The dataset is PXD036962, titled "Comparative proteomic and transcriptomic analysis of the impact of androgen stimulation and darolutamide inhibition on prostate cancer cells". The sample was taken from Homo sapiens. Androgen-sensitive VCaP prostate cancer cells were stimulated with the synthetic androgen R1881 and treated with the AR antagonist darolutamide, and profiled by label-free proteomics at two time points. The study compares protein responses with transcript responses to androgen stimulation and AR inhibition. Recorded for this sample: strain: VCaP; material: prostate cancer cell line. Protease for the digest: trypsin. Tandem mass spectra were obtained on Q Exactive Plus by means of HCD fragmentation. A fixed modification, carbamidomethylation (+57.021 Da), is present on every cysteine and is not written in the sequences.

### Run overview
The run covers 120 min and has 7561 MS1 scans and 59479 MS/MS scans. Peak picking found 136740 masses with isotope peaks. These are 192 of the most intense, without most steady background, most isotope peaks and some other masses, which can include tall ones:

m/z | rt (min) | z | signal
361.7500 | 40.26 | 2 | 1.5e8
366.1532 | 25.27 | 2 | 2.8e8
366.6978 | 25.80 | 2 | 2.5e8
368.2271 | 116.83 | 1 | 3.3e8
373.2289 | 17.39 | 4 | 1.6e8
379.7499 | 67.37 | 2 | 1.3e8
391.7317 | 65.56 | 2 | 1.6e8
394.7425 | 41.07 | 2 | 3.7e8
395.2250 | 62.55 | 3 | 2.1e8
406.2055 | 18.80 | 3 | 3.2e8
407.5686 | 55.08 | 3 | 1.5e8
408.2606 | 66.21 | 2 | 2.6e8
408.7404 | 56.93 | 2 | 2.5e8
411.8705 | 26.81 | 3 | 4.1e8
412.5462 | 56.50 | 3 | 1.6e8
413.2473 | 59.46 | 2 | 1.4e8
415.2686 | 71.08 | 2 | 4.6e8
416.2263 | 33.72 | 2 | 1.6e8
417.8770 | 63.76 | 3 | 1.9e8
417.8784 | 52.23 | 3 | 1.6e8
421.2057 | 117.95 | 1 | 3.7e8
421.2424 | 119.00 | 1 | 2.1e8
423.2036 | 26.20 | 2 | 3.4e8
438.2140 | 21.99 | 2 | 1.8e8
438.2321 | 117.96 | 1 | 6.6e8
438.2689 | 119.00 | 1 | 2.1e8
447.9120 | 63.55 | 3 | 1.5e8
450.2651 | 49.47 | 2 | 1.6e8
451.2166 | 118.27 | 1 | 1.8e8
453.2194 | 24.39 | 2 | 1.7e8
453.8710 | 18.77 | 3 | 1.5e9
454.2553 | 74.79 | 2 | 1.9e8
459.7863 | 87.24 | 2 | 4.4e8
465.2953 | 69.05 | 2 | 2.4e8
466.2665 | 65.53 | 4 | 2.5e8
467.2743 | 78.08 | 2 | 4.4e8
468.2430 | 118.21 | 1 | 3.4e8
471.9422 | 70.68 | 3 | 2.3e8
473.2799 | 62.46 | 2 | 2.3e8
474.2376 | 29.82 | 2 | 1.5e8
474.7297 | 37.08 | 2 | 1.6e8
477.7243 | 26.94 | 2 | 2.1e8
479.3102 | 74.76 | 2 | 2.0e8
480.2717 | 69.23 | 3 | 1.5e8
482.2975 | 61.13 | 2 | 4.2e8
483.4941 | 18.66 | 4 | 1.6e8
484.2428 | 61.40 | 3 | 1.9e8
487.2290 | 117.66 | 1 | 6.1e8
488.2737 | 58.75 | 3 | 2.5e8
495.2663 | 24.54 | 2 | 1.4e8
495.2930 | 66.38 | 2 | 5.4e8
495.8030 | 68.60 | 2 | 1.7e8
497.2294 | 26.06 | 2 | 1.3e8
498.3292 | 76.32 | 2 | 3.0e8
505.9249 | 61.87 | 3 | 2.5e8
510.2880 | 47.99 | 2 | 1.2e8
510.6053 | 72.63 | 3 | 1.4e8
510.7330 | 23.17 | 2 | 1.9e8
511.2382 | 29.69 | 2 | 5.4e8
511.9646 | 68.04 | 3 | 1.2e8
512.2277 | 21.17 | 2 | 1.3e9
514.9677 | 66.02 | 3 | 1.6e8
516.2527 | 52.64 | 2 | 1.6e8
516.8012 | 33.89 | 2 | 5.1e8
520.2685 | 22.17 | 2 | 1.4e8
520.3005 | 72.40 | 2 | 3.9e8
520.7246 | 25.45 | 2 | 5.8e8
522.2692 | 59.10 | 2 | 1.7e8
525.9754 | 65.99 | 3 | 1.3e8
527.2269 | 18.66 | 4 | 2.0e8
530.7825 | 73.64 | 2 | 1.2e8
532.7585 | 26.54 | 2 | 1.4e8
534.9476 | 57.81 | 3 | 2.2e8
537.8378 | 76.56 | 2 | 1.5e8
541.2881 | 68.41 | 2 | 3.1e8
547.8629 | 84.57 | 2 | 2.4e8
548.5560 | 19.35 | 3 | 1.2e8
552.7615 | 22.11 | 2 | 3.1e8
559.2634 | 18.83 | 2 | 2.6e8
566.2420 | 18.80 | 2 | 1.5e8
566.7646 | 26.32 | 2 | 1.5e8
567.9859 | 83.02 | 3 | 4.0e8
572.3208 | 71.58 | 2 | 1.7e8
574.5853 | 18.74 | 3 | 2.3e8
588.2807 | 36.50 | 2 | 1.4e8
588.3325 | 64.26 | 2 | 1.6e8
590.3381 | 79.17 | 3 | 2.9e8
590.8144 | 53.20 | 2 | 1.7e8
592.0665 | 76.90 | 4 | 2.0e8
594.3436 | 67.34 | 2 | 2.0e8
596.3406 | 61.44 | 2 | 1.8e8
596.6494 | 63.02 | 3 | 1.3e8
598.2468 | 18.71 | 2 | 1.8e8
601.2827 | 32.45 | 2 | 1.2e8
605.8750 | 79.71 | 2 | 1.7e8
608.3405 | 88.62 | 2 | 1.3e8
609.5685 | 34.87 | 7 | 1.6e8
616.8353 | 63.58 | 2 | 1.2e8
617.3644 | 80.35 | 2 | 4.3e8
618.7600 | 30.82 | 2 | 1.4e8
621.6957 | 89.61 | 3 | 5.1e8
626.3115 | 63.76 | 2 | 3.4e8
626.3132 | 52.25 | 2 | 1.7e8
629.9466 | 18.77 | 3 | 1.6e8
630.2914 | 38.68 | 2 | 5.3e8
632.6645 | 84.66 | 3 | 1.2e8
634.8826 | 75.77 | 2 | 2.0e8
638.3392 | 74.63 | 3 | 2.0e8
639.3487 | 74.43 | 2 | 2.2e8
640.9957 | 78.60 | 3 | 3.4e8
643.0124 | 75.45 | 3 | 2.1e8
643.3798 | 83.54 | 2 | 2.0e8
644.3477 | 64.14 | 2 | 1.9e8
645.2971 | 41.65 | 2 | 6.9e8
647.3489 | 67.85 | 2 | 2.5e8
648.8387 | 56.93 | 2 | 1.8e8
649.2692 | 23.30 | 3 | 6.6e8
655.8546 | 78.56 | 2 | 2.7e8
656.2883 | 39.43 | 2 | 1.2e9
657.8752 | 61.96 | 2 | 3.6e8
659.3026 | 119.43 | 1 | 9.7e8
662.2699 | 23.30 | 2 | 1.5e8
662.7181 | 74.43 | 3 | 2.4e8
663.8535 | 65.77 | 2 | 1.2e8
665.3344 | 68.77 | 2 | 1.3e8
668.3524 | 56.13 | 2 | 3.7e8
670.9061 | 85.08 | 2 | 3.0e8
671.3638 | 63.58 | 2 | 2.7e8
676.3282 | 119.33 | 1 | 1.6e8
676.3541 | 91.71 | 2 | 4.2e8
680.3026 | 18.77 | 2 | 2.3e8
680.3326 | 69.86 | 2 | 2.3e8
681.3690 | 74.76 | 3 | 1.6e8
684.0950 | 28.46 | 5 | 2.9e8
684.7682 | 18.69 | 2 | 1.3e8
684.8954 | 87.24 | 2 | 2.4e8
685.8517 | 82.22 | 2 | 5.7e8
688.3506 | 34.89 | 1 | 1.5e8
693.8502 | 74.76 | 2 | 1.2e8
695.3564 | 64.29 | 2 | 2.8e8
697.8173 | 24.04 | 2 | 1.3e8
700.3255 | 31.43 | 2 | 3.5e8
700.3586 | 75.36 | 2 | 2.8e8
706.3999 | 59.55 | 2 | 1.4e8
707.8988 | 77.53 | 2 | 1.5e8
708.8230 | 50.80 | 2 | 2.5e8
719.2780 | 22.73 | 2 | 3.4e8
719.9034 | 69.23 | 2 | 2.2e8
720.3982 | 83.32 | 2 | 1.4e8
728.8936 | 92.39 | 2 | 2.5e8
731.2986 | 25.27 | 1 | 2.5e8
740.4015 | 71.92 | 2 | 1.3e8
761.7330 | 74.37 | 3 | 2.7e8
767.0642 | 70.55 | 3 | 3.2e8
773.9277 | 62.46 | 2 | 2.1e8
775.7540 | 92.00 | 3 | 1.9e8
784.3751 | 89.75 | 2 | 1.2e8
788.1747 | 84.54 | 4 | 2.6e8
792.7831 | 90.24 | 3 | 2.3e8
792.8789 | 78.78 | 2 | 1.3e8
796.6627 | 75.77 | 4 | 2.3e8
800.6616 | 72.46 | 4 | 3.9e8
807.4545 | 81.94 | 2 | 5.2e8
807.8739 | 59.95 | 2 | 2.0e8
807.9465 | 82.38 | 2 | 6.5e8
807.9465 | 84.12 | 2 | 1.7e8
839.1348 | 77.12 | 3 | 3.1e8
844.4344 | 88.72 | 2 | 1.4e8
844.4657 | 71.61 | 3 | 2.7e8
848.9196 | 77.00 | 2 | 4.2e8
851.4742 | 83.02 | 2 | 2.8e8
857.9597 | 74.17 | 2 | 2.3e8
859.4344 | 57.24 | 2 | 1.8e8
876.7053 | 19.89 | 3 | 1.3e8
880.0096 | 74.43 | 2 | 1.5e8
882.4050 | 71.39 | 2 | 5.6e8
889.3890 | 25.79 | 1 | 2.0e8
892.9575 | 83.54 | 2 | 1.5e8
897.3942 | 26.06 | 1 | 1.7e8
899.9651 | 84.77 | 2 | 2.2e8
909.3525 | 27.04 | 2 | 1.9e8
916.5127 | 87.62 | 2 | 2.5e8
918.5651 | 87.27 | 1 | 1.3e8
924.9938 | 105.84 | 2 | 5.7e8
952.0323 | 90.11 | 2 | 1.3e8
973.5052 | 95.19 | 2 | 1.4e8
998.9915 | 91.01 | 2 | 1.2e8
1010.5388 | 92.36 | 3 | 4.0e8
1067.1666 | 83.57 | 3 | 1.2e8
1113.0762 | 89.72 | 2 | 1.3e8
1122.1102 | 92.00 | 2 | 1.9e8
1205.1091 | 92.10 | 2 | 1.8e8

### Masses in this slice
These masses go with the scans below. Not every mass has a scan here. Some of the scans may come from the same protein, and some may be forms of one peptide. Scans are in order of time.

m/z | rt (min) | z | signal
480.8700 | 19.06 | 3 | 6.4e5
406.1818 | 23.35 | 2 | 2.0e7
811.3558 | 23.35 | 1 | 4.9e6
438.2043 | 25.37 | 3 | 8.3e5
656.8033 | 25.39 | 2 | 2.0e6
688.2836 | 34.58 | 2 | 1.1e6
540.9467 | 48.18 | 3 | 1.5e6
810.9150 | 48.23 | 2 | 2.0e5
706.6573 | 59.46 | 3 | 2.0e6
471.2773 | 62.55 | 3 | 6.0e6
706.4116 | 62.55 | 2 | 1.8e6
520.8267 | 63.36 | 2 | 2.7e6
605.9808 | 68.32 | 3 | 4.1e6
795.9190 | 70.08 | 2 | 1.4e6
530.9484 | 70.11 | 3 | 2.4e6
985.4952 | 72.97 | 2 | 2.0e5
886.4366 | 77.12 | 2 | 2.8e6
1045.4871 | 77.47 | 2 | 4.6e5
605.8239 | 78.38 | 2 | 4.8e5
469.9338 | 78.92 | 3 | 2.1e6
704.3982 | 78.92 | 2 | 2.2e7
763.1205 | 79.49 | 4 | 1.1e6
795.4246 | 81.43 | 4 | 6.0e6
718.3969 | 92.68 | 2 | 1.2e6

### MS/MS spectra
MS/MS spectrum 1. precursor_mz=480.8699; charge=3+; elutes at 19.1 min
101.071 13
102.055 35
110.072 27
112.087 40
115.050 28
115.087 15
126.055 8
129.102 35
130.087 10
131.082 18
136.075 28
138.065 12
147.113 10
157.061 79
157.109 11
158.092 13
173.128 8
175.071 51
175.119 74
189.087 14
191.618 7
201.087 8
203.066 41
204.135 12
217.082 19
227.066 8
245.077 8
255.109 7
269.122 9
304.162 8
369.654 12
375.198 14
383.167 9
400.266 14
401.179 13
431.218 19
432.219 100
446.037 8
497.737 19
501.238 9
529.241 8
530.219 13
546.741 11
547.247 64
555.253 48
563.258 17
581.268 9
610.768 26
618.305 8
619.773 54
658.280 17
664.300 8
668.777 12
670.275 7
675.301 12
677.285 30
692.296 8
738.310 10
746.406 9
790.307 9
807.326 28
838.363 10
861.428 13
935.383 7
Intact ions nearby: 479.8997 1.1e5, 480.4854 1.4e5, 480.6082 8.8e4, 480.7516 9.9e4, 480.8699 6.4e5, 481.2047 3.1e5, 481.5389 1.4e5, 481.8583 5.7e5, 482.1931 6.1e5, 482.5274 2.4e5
Peak labels: 175.119 is y1 | 304.162 is y2 | 375.198 is y3 | 432.219 is y4 | 547.247 is y5 | 675.301 is y6 | 838.363 is y7 | 497.737 is y8^2+ | 555.253 is y9^2+ | 619.773 is y10^2+ | 677.285 is y11^2+ | 203.066 is b2 | 157.109 is y1-H2O | 158.092 is y1-NH3 | 529.241 is y5-H2O | 530.219 is y5-NH3 | 658.280 is y6-NH3 | 546.741 is y9-NH3^2+ | 610.768 is y10-H2O^2+ | 668.777 is y11-NH3^2+ | 175.071 is a2 | 201.087 is int(AE) | 217.082 is int(DE-CO) | 227.066 is int(DE-H2O) | 245.077 is int(DE) | 383.167 is int(EDR-H2O) | 401.179 is int(EDR) | 563.258 is int(DRYQ) | 101.071 is Q immonium | 102.055 is E immonium | 112.087 is R-NH3 immonium | 136.075 is Y immonium
Top candidate: SDEDRYQN[+0.9840]GAER [0.99]
From: Pre-mRNA-splicing factor CWC22 homolog (CWC22, Q9HCG8)

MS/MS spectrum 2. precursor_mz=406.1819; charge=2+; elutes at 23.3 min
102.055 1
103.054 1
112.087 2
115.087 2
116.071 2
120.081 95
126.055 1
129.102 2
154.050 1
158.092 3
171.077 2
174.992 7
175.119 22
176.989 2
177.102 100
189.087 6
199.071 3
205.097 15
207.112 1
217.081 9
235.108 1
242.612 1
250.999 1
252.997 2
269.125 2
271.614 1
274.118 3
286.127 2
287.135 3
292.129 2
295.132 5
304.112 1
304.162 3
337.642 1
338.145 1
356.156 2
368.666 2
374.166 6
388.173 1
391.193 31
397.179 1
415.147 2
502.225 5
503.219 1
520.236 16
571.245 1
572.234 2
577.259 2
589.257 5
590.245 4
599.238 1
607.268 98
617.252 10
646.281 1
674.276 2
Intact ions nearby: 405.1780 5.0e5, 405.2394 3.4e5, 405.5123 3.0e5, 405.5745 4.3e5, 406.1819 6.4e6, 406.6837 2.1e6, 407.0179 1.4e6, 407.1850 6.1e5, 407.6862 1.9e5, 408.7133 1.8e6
Peak labels: 175.119 is y1 | 304.162 is y2 | 391.193 is y3 | 520.236 is y4 | 607.268 is y5 | 205.097 is b2 | 292.129 is b3 | 158.092 is y1-NH3 | 287.135 is y2-NH3 | 374.166 is y3-NH3 | 502.225 is y4-H2O | 589.257 is y5-H2O | 590.245 is y5-NH3 | 295.132 is y5-H2O^2+ | 368.666 is y6-H2O^2+ | 274.118 is b3-H2O | 177.102 is a2 | 397.179 is precursor-H2O^2+ | 189.087 is int(SE-CO) | 199.071 is int(SE-H2O) | 207.112 is int(FS-CO) | 217.081 is int(SE) | 235.108 is int(FS) | 304.112 is int(SES) | 102.055 is E immonium | 112.087 is R-NH3 immonium | 120.081 is F immonium
Top candidate: GFSESER [0.99]
From: eIF5-mimic protein 2 (BZW1, Q7L1Q6)

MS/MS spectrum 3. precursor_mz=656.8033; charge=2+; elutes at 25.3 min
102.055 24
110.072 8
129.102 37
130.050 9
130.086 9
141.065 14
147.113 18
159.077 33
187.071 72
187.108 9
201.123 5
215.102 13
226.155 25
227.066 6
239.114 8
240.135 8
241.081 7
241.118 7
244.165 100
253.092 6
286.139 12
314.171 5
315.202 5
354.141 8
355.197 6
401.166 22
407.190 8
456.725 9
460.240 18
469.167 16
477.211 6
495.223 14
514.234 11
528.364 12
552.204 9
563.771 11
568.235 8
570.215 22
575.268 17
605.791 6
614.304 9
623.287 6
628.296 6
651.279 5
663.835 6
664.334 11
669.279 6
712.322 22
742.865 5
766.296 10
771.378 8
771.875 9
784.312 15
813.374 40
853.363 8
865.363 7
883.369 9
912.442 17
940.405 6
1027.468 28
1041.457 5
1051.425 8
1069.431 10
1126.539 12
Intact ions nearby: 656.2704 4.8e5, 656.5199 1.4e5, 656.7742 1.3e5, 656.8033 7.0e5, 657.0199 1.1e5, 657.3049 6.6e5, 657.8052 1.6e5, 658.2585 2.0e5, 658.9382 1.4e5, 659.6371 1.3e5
Peak labels: 147.113 is y1 | 244.165 is y2 | 460.240 is y4 | 575.268 is y5 | 712.322 is y6 | 813.374 is y7 | 407.190 is y7^2+ | 912.442 is y8 | 456.725 is y8^2+ | 1027.468 is y9 | 514.234 is y9^2+ | 1126.539 is y10 | 563.771 is y10^2+ | 628.296 is y11^2+ | 187.071 is b2 | 286.139 is b3 | 401.166 is b4 | 853.363 is b8 | 940.405 is b9 | 1069.431 is b10 | 129.102 is y1-H2O | 130.086 is y1-NH3 | 226.155 is y2-H2O | 355.197 is y3-H2O | 1051.425 is b10-H2O | 159.077 is a2 | 187.108 is int(VD-CO) | 201.123 is int(VT) | 215.102 is int(VD) | 239.114 is int(TH) | 253.092 is int(HD) | 314.171 is int(VDV) | 354.141 is int(THD) | 469.167 is int(HDSE) | 102.055 is E immonium | 110.072 is H immonium
Top candidate: GEVDVTHDSEPK [0.99]
From: Nucleotide triphosphate diphosphatase NUDT15 (NUDT15, Q9NV35)

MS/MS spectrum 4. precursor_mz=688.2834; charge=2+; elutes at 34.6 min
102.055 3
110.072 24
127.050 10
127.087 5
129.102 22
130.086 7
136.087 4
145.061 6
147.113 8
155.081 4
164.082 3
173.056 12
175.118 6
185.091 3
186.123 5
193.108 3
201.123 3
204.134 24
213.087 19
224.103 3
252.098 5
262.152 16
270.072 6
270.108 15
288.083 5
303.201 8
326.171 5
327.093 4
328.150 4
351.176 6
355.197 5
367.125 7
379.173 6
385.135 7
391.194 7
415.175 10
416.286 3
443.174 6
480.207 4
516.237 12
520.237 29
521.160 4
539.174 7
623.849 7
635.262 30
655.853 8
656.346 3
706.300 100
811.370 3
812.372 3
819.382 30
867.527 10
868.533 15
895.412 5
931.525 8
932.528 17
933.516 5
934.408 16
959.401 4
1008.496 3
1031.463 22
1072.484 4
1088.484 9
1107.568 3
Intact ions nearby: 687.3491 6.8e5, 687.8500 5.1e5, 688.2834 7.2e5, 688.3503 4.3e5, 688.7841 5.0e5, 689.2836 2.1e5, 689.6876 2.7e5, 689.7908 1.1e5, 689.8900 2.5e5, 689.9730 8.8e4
Peak labels: 175.118 is y1 | 262.152 is y2 | 391.194 is y3 | 520.237 is y4 | 635.262 is y5 | 706.300 is y6 | 819.382 is y7 | 934.408 is y8 | 1031.463 is y9 | 516.237 is y9^2+ | 1088.484 is y10 | 173.056 is b2 | 288.083 is b3 | 270.072 is b3-H2O | 327.093 is b4-H2O | 539.174 is b6-H2O | 145.061 is a2 | 127.087 is int(GP-CO) | 155.081 is int(GP) | 185.091 is int(PD-CO) | 213.087 is int(PD) | 270.108 is int(DGP) | 326.171 is int(PDI) | 385.135 is int(DDGP) | 102.055 is E immonium
Top candidate: GDDGPDIADEESR [0.99]
From: Histone-lysine N-methyltransferase 2D (KMT2D, O14686)

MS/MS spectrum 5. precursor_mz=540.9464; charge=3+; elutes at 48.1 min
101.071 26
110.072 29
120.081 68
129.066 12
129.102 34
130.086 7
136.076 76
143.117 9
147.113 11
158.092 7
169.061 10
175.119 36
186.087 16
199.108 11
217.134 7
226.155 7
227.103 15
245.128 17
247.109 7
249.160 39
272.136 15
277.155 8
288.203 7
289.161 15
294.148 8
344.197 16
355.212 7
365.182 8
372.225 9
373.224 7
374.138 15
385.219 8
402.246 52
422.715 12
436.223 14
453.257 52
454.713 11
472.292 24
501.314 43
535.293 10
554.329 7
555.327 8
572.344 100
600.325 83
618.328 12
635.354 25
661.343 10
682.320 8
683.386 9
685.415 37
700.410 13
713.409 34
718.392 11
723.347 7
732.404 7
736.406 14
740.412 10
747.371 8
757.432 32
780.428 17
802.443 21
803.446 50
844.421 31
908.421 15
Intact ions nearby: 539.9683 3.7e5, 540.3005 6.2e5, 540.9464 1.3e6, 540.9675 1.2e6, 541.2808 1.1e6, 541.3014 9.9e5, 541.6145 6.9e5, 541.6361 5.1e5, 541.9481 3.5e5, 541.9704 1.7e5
Peak labels: 147.113 is y1 | 294.148 is y2 | 365.182 is y3 | 436.223 is y4 | 535.293 is y5 | 682.320 is y6 | 908.421 is y8 | 454.713 is y8^2+ | 453.257 is b4 | 600.325 is b5 | 713.409 is b6 | 129.102 is y1-H2O | 130.086 is y1-NH3 | 372.225 is y4-CH4SO | 618.328 is y6-CH4SO | 747.371 is y7-CH4SO | 844.421 is y8-CH4SO | 422.715 is y8-CH4SO^2+ | 685.415 is a6 | 374.138 is int(PEM[+15.9949]) | 101.071 is Q immonium | 120.081 is F immonium
Top candidate: RPAQFLPEM[+15.9949]VAAM[+15.9949]K [0.99]
From: Leucine-rich repeat-containing protein 41 (LRRC41, Q15345)
Likely interfering peptide: KPFVYTQGQAVLNR, charge 3, m/z 540.97; its peaks: 175.119 is y1 | 226.155 is b2 | 289.161 is y2 | 373.224 is b3 | 402.246 is y3 | 472.292 is b4 | 501.314 is y4 | 635.354 is b5 | 700.410 is y6 | 736.406 is b6 | 757.432 is y7

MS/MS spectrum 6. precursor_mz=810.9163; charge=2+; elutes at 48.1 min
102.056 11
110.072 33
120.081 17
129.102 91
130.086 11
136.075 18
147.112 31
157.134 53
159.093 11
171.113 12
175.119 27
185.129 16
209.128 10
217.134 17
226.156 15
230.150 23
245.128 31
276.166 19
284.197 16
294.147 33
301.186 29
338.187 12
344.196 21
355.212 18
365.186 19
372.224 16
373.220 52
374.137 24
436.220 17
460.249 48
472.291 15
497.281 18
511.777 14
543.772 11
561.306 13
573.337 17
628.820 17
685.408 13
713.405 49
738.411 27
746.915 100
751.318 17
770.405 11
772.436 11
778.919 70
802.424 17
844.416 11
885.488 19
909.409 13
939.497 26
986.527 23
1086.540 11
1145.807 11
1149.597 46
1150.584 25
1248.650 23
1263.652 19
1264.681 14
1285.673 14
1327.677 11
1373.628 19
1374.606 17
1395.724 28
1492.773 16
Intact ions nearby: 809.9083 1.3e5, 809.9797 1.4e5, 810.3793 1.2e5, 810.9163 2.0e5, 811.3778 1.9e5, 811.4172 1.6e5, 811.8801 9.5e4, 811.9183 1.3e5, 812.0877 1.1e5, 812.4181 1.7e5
The same neutral mass as scan 5, in a different charge state and at about the same time. Shared peaks include scan 5's b6, y1, y2, y3 and y4.
Peak labels: 147.112 is y1 | 294.147 is y2 | 365.186 is y3 | 436.220 is y4 | 713.405 is b6 | 939.497 is b8 | 1086.540 is b9 | 543.772 is b9^2+ | 628.820 is b11^2+ | 1327.677 is b12 | 129.102 is y1-H2O | 130.086 is y1-NH3 | 230.150 is y2-CH4SO | 301.186 is y3-CH4SO | 372.224 is y4-CH4SO | 844.416 is y8-CH4SO | 685.408 is a6 | 102.056 is E immonium | 120.081 is F immonium
Top candidate: RPAQFLPEM[+15.9949]VAAM[+15.9949]K [0.99]
From: Leucine-rich repeat-containing protein 41 (LRRC41, Q15345)

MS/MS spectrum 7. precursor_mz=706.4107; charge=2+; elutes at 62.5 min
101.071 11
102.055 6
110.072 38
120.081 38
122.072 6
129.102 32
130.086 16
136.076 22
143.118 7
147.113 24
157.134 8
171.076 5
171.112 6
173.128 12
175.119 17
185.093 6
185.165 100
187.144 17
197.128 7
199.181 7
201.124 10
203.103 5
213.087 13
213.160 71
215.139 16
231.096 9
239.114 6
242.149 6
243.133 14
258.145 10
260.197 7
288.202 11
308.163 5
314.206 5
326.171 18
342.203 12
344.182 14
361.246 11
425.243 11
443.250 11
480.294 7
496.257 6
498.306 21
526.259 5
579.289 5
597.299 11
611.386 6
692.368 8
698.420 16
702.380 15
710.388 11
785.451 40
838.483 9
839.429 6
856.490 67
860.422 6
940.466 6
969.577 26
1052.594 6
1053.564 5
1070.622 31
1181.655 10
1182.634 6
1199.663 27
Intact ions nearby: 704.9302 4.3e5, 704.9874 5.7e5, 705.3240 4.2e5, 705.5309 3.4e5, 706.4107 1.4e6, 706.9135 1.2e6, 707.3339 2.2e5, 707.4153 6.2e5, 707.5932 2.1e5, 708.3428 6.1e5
Peak labels: 147.113 is y1 | 260.197 is y2 | 361.246 is y3 | 498.306 is y4 | 611.386 is y5 | 698.420 is y6 | 785.451 is y7 | 856.490 is y8 | 969.577 is y9 | 1070.622 is y10 | 1199.663 is y11 | 213.160 is b2 | 342.203 is b3 | 443.250 is b4 | 129.102 is y1-H2O | 130.086 is y1-NH3 | 480.294 is y4-H2O | 838.483 is y8-H2O | 1181.655 is y11-H2O | 1182.634 is y11-NH3 | 425.243 is b4-H2O | 185.165 is a2 | 314.206 is a3 | 173.128 is int(SL-CO) | 187.144 is int(TL-CO) | 197.128 is int(TL-H2O) | 201.124 is int(SL) | 203.103 is int(ET-CO) | 213.087 is int(ET-H2O) | 215.139 is int(TL) | 231.096 is int(ET) | 239.114 is int(HT) | 243.133 is int(LE) | 326.171 is int(LET-H2O) | 344.182 is int(LET) | 102.055 is E immonium | 110.072 is H immonium
Top candidate: VLETLASSLHTLK [0.99]
From: Leucine-rich repeat-containing protein 41 (LRRC41, Q15345)

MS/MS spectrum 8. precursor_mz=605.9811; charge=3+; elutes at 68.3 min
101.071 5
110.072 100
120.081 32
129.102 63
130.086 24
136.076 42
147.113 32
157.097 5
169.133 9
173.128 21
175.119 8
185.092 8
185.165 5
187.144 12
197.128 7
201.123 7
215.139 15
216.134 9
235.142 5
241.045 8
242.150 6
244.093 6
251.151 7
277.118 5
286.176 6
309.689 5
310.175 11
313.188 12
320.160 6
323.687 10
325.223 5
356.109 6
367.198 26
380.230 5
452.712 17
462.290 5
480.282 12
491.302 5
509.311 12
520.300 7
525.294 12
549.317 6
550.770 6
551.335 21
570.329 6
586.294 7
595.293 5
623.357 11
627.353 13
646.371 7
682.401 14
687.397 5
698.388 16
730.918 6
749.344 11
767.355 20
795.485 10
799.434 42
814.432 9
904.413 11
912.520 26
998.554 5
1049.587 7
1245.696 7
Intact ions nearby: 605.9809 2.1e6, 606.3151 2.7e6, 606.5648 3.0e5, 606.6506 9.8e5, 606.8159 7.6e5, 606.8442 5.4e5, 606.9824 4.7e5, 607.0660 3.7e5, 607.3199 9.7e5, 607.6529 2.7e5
Peak labels: 147.113 is y1 | 310.175 is y2 | 367.198 is y3 | 480.282 is y4 | 627.353 is y5 | 698.388 is y6 | 799.434 is y7 | 912.520 is y8 | 1049.587 is y9 | 525.294 is y9^2+ | 1245.696 is y11 | 623.357 is y11^2+ | 687.397 is y12^2+ | 730.918 is y13^2+ | 356.109 is b3 | 767.355 is b7 | 904.413 is b8 | 452.712 is b8^2+ | 595.293 is b11^2+ | 129.102 is y1-H2O | 130.086 is y1-NH3 | 241.045 is b2-H2O | 277.118 is b5-H2O^2+ | 749.344 is b7-H2O | 550.770 is b10-H2O^2+ | 586.294 is b11-H2O^2+ | 157.097 is int(PS-CO) | 169.133 is int(PV-CO) | 185.092 is int(PS) | 187.144 is int(LT-CO) | 197.128 is int(PV) | 215.139 is int(LT) | 216.134 is int(SK) | 251.151 is int(HL) | 286.176 is int(LTA) | 313.188 is int(PSK) | 320.160 is int(TAF) | 325.223 is int(KPV) | 509.311 is int(PSKPV) | 646.371 is int(PSKPVH) | 110.072 is H immonium | 120.081 is F immonium | 136.076 is Y immonium
Top candidate: [+27.9949]-DDPSKPVHLTAFLGYK [0.85]
From: Large ribosomal subunit protein uL3 (RPL3, P39023)

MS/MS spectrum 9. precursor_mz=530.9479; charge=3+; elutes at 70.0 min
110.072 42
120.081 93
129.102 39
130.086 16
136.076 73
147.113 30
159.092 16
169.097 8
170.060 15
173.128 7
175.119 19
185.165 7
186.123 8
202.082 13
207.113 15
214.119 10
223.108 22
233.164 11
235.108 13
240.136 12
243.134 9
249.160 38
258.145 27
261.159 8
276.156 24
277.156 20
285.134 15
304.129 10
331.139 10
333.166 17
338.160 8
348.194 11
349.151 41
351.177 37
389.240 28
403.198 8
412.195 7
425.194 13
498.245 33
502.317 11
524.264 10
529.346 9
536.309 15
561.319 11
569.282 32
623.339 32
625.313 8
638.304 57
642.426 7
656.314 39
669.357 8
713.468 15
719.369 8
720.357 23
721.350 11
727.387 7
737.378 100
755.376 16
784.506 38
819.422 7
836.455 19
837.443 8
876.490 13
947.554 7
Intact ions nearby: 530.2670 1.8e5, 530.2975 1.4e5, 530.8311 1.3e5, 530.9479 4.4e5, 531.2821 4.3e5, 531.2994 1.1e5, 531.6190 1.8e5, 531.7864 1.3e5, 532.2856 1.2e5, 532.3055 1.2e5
Peak labels: 147.113 is y1 | 276.156 is y2 | 389.240 is y3 | 536.309 is y4 | 623.339 is y5 | 737.378 is y6 | 836.455 is y7 | 214.119 is b2 | 351.177 is b3 | 498.245 is b4 | 569.282 is b5 | 656.314 is b6 | 755.376 is b7 | 129.102 is y1-H2O | 130.086 is y1-NH3 | 258.145 is y2-H2O | 719.369 is y6-H2O | 720.357 is y6-NH3 | 819.422 is y7-NH3 | 333.166 is b3-H2O | 638.304 is b6-H2O | 186.123 is a2 | 727.387 is a7 | 202.082 is int(NS) | 207.113 is int(SF-CO) | 233.164 is int(FI-CO) | 235.108 is int(SF) | 243.134 is int(IE) | 261.159 is int(FI) | 285.134 is int(HF) | 331.139 is int(NSF-H2O) | 348.194 is int(SFI) | 349.151 is int(NSF) | 110.072 is H immonium | 120.081 is F immonium
Top candidate: NVHFASVVNSFIEK [0.99]
From: Nucleotide triphosphate diphosphatase NUDT15 (NUDT15, Q9NV35)

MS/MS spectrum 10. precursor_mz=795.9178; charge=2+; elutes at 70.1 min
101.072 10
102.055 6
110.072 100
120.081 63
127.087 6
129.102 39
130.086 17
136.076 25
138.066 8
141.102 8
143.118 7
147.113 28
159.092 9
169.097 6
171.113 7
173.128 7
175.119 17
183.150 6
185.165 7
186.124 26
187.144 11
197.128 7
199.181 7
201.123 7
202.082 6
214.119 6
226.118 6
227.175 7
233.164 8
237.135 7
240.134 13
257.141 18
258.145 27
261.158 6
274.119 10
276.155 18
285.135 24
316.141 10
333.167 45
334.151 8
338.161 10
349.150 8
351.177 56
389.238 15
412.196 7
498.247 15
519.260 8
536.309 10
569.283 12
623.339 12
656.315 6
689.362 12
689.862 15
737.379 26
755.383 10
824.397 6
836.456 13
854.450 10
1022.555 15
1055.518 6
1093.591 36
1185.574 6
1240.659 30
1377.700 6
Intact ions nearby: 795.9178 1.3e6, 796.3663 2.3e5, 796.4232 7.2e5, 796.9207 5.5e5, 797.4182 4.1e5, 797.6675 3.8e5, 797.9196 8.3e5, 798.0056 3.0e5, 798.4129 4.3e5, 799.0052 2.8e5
The same neutral mass as scan 9, at another charge and at about the same time. The peaks in common include scan 9's b7, y1, y2, y3, y4, y5, y6 and y7.
Peak labels: 147.113 is y1 | 276.155 is y2 | 389.238 is y3 | 536.309 is y4 | 623.339 is y5 | 737.379 is y6 | 836.456 is y7 | 1022.555 is y9 | 1093.591 is y10 | 1240.659 is y11 | 1377.700 is y12 | 689.362 is y12^2+ | 214.119 is b2 | 351.177 is b3 | 498.247 is b4 | 569.283 is b5 | 656.315 is b6 | 755.383 is b7 | 854.450 is b8 | 1055.518 is b10 | 129.102 is y1-H2O | 130.086 is y1-NH3 | 258.145 is y2-H2O | 333.167 is b3-H2O | 334.151 is b3-NH3 | 519.260 is b10-H2O^2+ | 1185.574 is b11-NH3 | 186.124 is a2 | 202.082 is int(NS) | 233.164 is int(FI-CO) | 237.135 is int(VH) | 257.141 is int(HF-CO) | 261.158 is int(FI) | 285.135 is int(HF) | 349.150 is int(NSF) | 102.055 is E immonium | 110.072 is H immonium | 120.081 is F immonium | 689.862 is y12^2+ 13C
Top candidate: NVHFASVVNSFIEK [0.99]
From: Nucleotide triphosphate diphosphatase NUDT15 (NUDT15, Q9NV35)

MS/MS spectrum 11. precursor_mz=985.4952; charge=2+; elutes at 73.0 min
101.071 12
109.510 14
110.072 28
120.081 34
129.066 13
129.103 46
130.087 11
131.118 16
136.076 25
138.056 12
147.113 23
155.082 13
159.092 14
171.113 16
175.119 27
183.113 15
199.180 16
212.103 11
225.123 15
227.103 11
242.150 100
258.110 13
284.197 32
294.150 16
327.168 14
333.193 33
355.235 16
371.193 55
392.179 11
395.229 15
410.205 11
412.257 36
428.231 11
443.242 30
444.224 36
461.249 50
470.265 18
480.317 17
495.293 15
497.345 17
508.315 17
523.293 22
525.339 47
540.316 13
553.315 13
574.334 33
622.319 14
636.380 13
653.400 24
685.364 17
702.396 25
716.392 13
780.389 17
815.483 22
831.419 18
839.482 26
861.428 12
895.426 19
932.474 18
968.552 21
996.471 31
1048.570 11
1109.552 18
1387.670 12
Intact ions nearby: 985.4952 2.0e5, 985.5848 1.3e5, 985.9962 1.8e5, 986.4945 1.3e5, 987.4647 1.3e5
Peak labels: 147.113 is y1 | 294.150 is y2 | 622.319 is y5 | 780.389 is y7 | 895.426 is y8 | 996.471 is y9 | 1109.552 is y10 | 242.150 is b2 | 371.193 is b3 | 470.265 is b4 | 861.428 is b7 | 129.103 is y1-H2O | 130.087 is y1-NH3 | 716.392 is y7-CH4SO | 831.419 is y8-CH4SO | 932.474 is y9-CH4SO | 225.123 is b2-NH3 | 392.179 is int(LDY) | 101.071 is Q immonium | 136.076 is Y immonium
Top candidate: LQEVLDYLTN[+0.9840]SASLQM[+15.9949]K [0.99]
From: NEDD8-activating enzyme E1 catalytic subunit (UBA3, Q8TBC4)

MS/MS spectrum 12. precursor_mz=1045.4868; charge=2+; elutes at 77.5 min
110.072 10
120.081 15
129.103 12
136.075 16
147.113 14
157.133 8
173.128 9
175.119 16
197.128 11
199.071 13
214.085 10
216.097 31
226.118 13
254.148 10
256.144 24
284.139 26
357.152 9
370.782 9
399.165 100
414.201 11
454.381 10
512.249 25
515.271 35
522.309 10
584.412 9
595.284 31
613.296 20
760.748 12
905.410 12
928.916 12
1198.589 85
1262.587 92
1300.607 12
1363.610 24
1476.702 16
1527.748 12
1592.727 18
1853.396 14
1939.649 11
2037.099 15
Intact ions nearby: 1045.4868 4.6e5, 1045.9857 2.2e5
Peak labels: 175.119 is y1 | 515.271 is y4 | 905.410 is y8 | 1262.587 is y11 | 1363.610 is y12 | 1476.702 is y13 | 216.097 is b2 | 1198.589 is y11-CH4SO | 1527.748 is y14-CH4SO | 199.071 is b2-NH3 | 399.165 is int(PWD) | 512.249 is int(PWDL) | 613.296 is int(PWDLT)
Top candidate: SQPWDLTPM[+15.9949]LSSSEPWGR [0.90]
From: Epsin-3 (EPN3, Q9H201)

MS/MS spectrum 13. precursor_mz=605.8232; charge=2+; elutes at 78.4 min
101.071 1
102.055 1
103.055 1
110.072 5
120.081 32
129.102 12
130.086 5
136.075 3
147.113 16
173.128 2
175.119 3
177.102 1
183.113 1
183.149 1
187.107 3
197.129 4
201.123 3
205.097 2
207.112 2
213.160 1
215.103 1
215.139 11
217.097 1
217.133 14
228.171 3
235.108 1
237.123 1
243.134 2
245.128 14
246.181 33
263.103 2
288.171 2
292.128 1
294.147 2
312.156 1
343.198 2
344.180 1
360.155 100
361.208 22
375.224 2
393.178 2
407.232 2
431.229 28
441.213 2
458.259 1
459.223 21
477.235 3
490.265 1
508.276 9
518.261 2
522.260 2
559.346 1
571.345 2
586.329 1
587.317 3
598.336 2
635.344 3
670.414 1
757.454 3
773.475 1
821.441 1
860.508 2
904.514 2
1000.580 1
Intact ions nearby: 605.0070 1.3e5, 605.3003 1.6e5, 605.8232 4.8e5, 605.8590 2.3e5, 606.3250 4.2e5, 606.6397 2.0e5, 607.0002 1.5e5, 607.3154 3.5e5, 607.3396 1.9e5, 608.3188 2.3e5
Peak labels: 147.113 is y1 | 294.147 is y2 | 407.232 is y3 | 522.260 is y4 | 635.344 is y5 | 821.441 is y7 | 243.134 is b2 | 477.235 is b4 | 129.102 is y1-H2O | 130.086 is y1-NH3 | 458.259 is y4-CH4SO | 571.345 is y5-CH4SO | 670.414 is y6-CH4SO | 904.514 is y8-CH4SO | 459.223 is b4-H2O | 102.055 is a1 | 215.139 is a2 | 120.081 is F immonium
Top candidate: EIFSVLDLM[+15.9949]K [0.99]
From: T-complex protein 11-like protein 1 (TCP11L1, Q9NUJ3)

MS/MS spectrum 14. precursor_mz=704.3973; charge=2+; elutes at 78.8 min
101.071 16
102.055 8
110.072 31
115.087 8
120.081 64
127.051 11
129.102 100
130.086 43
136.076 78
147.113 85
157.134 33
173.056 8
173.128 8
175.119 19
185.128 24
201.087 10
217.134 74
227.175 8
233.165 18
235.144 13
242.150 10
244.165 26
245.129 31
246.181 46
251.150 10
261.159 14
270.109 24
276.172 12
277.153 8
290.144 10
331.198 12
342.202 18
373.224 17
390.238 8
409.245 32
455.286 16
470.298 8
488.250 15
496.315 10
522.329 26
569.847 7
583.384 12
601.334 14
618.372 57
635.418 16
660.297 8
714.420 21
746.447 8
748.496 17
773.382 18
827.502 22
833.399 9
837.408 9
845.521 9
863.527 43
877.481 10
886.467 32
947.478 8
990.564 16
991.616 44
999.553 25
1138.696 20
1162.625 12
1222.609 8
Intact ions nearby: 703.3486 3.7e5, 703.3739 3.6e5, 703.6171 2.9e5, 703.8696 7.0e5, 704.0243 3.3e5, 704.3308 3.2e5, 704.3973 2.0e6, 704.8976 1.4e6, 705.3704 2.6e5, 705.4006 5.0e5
Peak labels: 147.113 is y1 | 246.181 is y2 | 409.245 is y3 | 522.329 is y4 | 635.418 is y5 | 748.496 is y6 | 863.527 is y7 | 991.616 is y8 | 496.315 is y8^2+ | 1138.696 is y9 | 569.847 is y9^2+ | 618.372 is y10^2+ | 173.056 is b2 | 270.109 is b3 | 660.297 is b6 | 773.382 is b7 | 886.467 is b8 | 999.553 is b9 | 1162.625 is b10 | 129.102 is y1-H2O | 130.086 is y1-NH3 | 845.521 is y7-H2O | 217.134 is int(PF-CO) | 227.175 is int(II) | 245.129 is int(PF) | 276.172 is int(FK) | 277.153 is int(LY) | 342.202 is int(DII) | 373.224 is int(PFK) | 390.238 is int(ILY) | 455.286 is int(DIIL) | 470.298 is int(KDII) | 488.250 is int(DPFK) | 601.334 is int(PFKDI) | 714.420 is int(PFKDII) | 120.081 is F immonium | 136.076 is Y immonium
Top candidate: GDPFKDIILYVK [0.99]
From: eIF5-mimic protein 2 (BZW1, Q7L1Q6)

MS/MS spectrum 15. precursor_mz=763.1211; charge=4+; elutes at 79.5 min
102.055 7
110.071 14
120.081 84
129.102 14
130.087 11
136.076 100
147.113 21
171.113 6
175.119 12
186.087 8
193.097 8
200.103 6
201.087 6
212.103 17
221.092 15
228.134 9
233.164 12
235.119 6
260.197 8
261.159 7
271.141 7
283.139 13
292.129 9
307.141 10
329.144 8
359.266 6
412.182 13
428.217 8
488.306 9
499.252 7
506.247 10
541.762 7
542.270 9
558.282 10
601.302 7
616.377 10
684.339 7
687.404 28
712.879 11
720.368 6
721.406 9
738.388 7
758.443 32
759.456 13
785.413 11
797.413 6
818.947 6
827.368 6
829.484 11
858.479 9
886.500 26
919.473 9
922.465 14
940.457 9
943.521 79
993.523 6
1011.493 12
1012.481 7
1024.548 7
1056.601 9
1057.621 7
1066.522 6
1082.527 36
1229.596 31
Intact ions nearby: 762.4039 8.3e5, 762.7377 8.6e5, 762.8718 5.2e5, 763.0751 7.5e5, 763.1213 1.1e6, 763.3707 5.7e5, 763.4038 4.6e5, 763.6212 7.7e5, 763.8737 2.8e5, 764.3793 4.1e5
Peak labels: 175.119 is y1 | 558.282 is y4 | 785.413 is y6 | 922.465 is y7 | 712.879 is y11^2+ | 818.947 is y13^2+ | 1024.548 is y17^2+ | 283.139 is int(PNA) | 412.182 is int(PNAE) | 428.217 is int(NAEL) | 102.055 is E immonium | 110.071 is H immonium | 120.081 is F immonium | 136.076 is Y immonium
Top candidate: GGGYESESAYPNAELVFLEIHNIHVM[+15.9949]R picked at isotope +1 [0.90]
From: Phosphatidylinositol-3-phosphate phosphatase MTMR1 (MTMR1, Q13613)

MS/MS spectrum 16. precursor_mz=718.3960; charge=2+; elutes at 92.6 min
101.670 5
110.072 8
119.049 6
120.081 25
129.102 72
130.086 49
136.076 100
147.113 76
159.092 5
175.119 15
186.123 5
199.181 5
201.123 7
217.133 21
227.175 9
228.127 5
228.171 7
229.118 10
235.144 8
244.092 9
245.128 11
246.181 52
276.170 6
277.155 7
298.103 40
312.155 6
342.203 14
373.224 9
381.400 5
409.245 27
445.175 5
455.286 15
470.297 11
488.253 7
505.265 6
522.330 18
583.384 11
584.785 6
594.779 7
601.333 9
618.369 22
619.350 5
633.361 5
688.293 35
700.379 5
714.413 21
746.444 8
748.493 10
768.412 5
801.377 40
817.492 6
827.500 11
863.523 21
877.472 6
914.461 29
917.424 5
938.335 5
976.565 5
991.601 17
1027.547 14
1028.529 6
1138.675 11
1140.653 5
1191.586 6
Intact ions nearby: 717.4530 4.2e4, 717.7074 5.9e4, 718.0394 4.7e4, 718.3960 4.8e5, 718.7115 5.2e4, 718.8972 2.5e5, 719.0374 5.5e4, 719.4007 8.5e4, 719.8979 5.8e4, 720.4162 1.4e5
Against scan 14, the neutral mass is about 28.00 Da heavier. The peaks in common include that scan's y1, y2, y3, y4, y6, y7, y9 and y10^2+. Shifted by that mass: scan 14's b3 to 298.103, b6 to 688.293, b7 to 801.377, b8 to 914.461, b9 to 1027.547.
Peak labels: 147.113 is y1 | 246.181 is y2 | 409.245 is y3 | 522.330 is y4 | 748.493 is y6 | 863.523 is y7 | 1138.675 is y9 | 618.369 is y10^2+ | 298.103 is b3 | 445.175 is b4 | 688.293 is b6 | 801.377 is b7 | 914.461 is b8 | 1027.547 is b9 | 129.102 is y1-H2O | 130.086 is y1-NH3 | 228.171 is y2-H2O | 505.265 is b9-H2O^2+ | 199.181 is int(II-CO) | 201.123 is int(DI-CO) | 217.133 is int(PF-CO) | 227.175 is int(II) | 229.118 is int(DI) | 245.128 is int(PF) | 276.170 is int(FK) | 277.155 is int(LY) | 342.203 is int(DII) | 373.224 is int(PFK) | 455.286 is int(DIIL) | 470.297 is int(KDII) | 488.253 is int(DPFK) | 601.333 is int(PFKDI) | 714.413 is int(PFKDII) | 120.081 is F immonium | 136.076 is Y immonium
Top candidate: [+27.9949]-GDPFKDIILYVK [0.90]
From: eIF5-mimic protein 2 (BZW1, Q7L1Q6)

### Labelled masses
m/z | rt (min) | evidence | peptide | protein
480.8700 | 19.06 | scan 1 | SDEDRYQN[+0.9840]GAER | CWC22
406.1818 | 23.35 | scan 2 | GFSESER | BZW1
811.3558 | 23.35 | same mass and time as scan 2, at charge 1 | GFSESER | BZW1
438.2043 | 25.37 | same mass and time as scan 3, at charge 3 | GEVDVTHDSEPK | NUDT15
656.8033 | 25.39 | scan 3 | GEVDVTHDSEPK | NUDT15
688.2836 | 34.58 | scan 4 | GDDGPDIADEESR | KMT2D
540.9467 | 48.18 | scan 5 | RPAQFLPEM[+15.9949]VAAM[+15.9949]K | LRRC41
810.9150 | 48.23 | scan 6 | RPAQFLPEM[+15.9949]VAAM[+15.9949]K | LRRC41
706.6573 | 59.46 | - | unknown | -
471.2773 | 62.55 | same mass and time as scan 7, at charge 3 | VLETLASSLHTLK | LRRC41
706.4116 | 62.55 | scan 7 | VLETLASSLHTLK | LRRC41
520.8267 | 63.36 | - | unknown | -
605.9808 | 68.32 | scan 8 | [+27.9949]-DDPSKPVHLTAFLGYK | RPL3
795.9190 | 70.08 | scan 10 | NVHFASVVNSFIEK | NUDT15
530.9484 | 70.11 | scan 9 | NVHFASVVNSFIEK | NUDT15
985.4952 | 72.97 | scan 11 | LQEVLDYLTN[+0.9840]SASLQM[+15.9949]K | UBA3
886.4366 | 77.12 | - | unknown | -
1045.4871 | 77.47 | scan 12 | SQPWDLTPM[+15.9949]LSSSEPWGR | EPN3
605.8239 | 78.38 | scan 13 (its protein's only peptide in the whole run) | EIFSVLDLM[+15.9949]K | TCP11L1 (rests on one peptide)
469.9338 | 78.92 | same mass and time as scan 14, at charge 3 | GDPFKDIILYVK | BZW1
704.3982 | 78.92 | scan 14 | GDPFKDIILYVK | BZW1
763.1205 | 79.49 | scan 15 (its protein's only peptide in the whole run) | GGGYESESAYPNAELVFLEIHNIHVM[+15.9949]R picked at isotope +1 | MTMR1 (rests on one peptide)
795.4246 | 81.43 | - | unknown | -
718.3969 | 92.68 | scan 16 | [+27.9949]-GDPFKDIILYVK | BZW1

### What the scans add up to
- Scans 2, 14 and 16: 2 peptides of eIF5-mimic protein 2 (BZW1, Q7L1Q6). These scans cover residues 141-147 and 268-279 of its 419 residues.
- Scans 3, 9 and 10: 2 peptides of Nucleotide triphosphate diphosphatase NUDT15 (NUDT15, Q9NV35). These scans cover residues 74-87 and 99-110 of its 164 residues.
- Scans 5, 6 and 7: 2 peptides of Leucine-rich repeat-containing protein 41 (LRRC41, Q15345). These scans cover residues 187-199 and 686-699 of its 812 residues.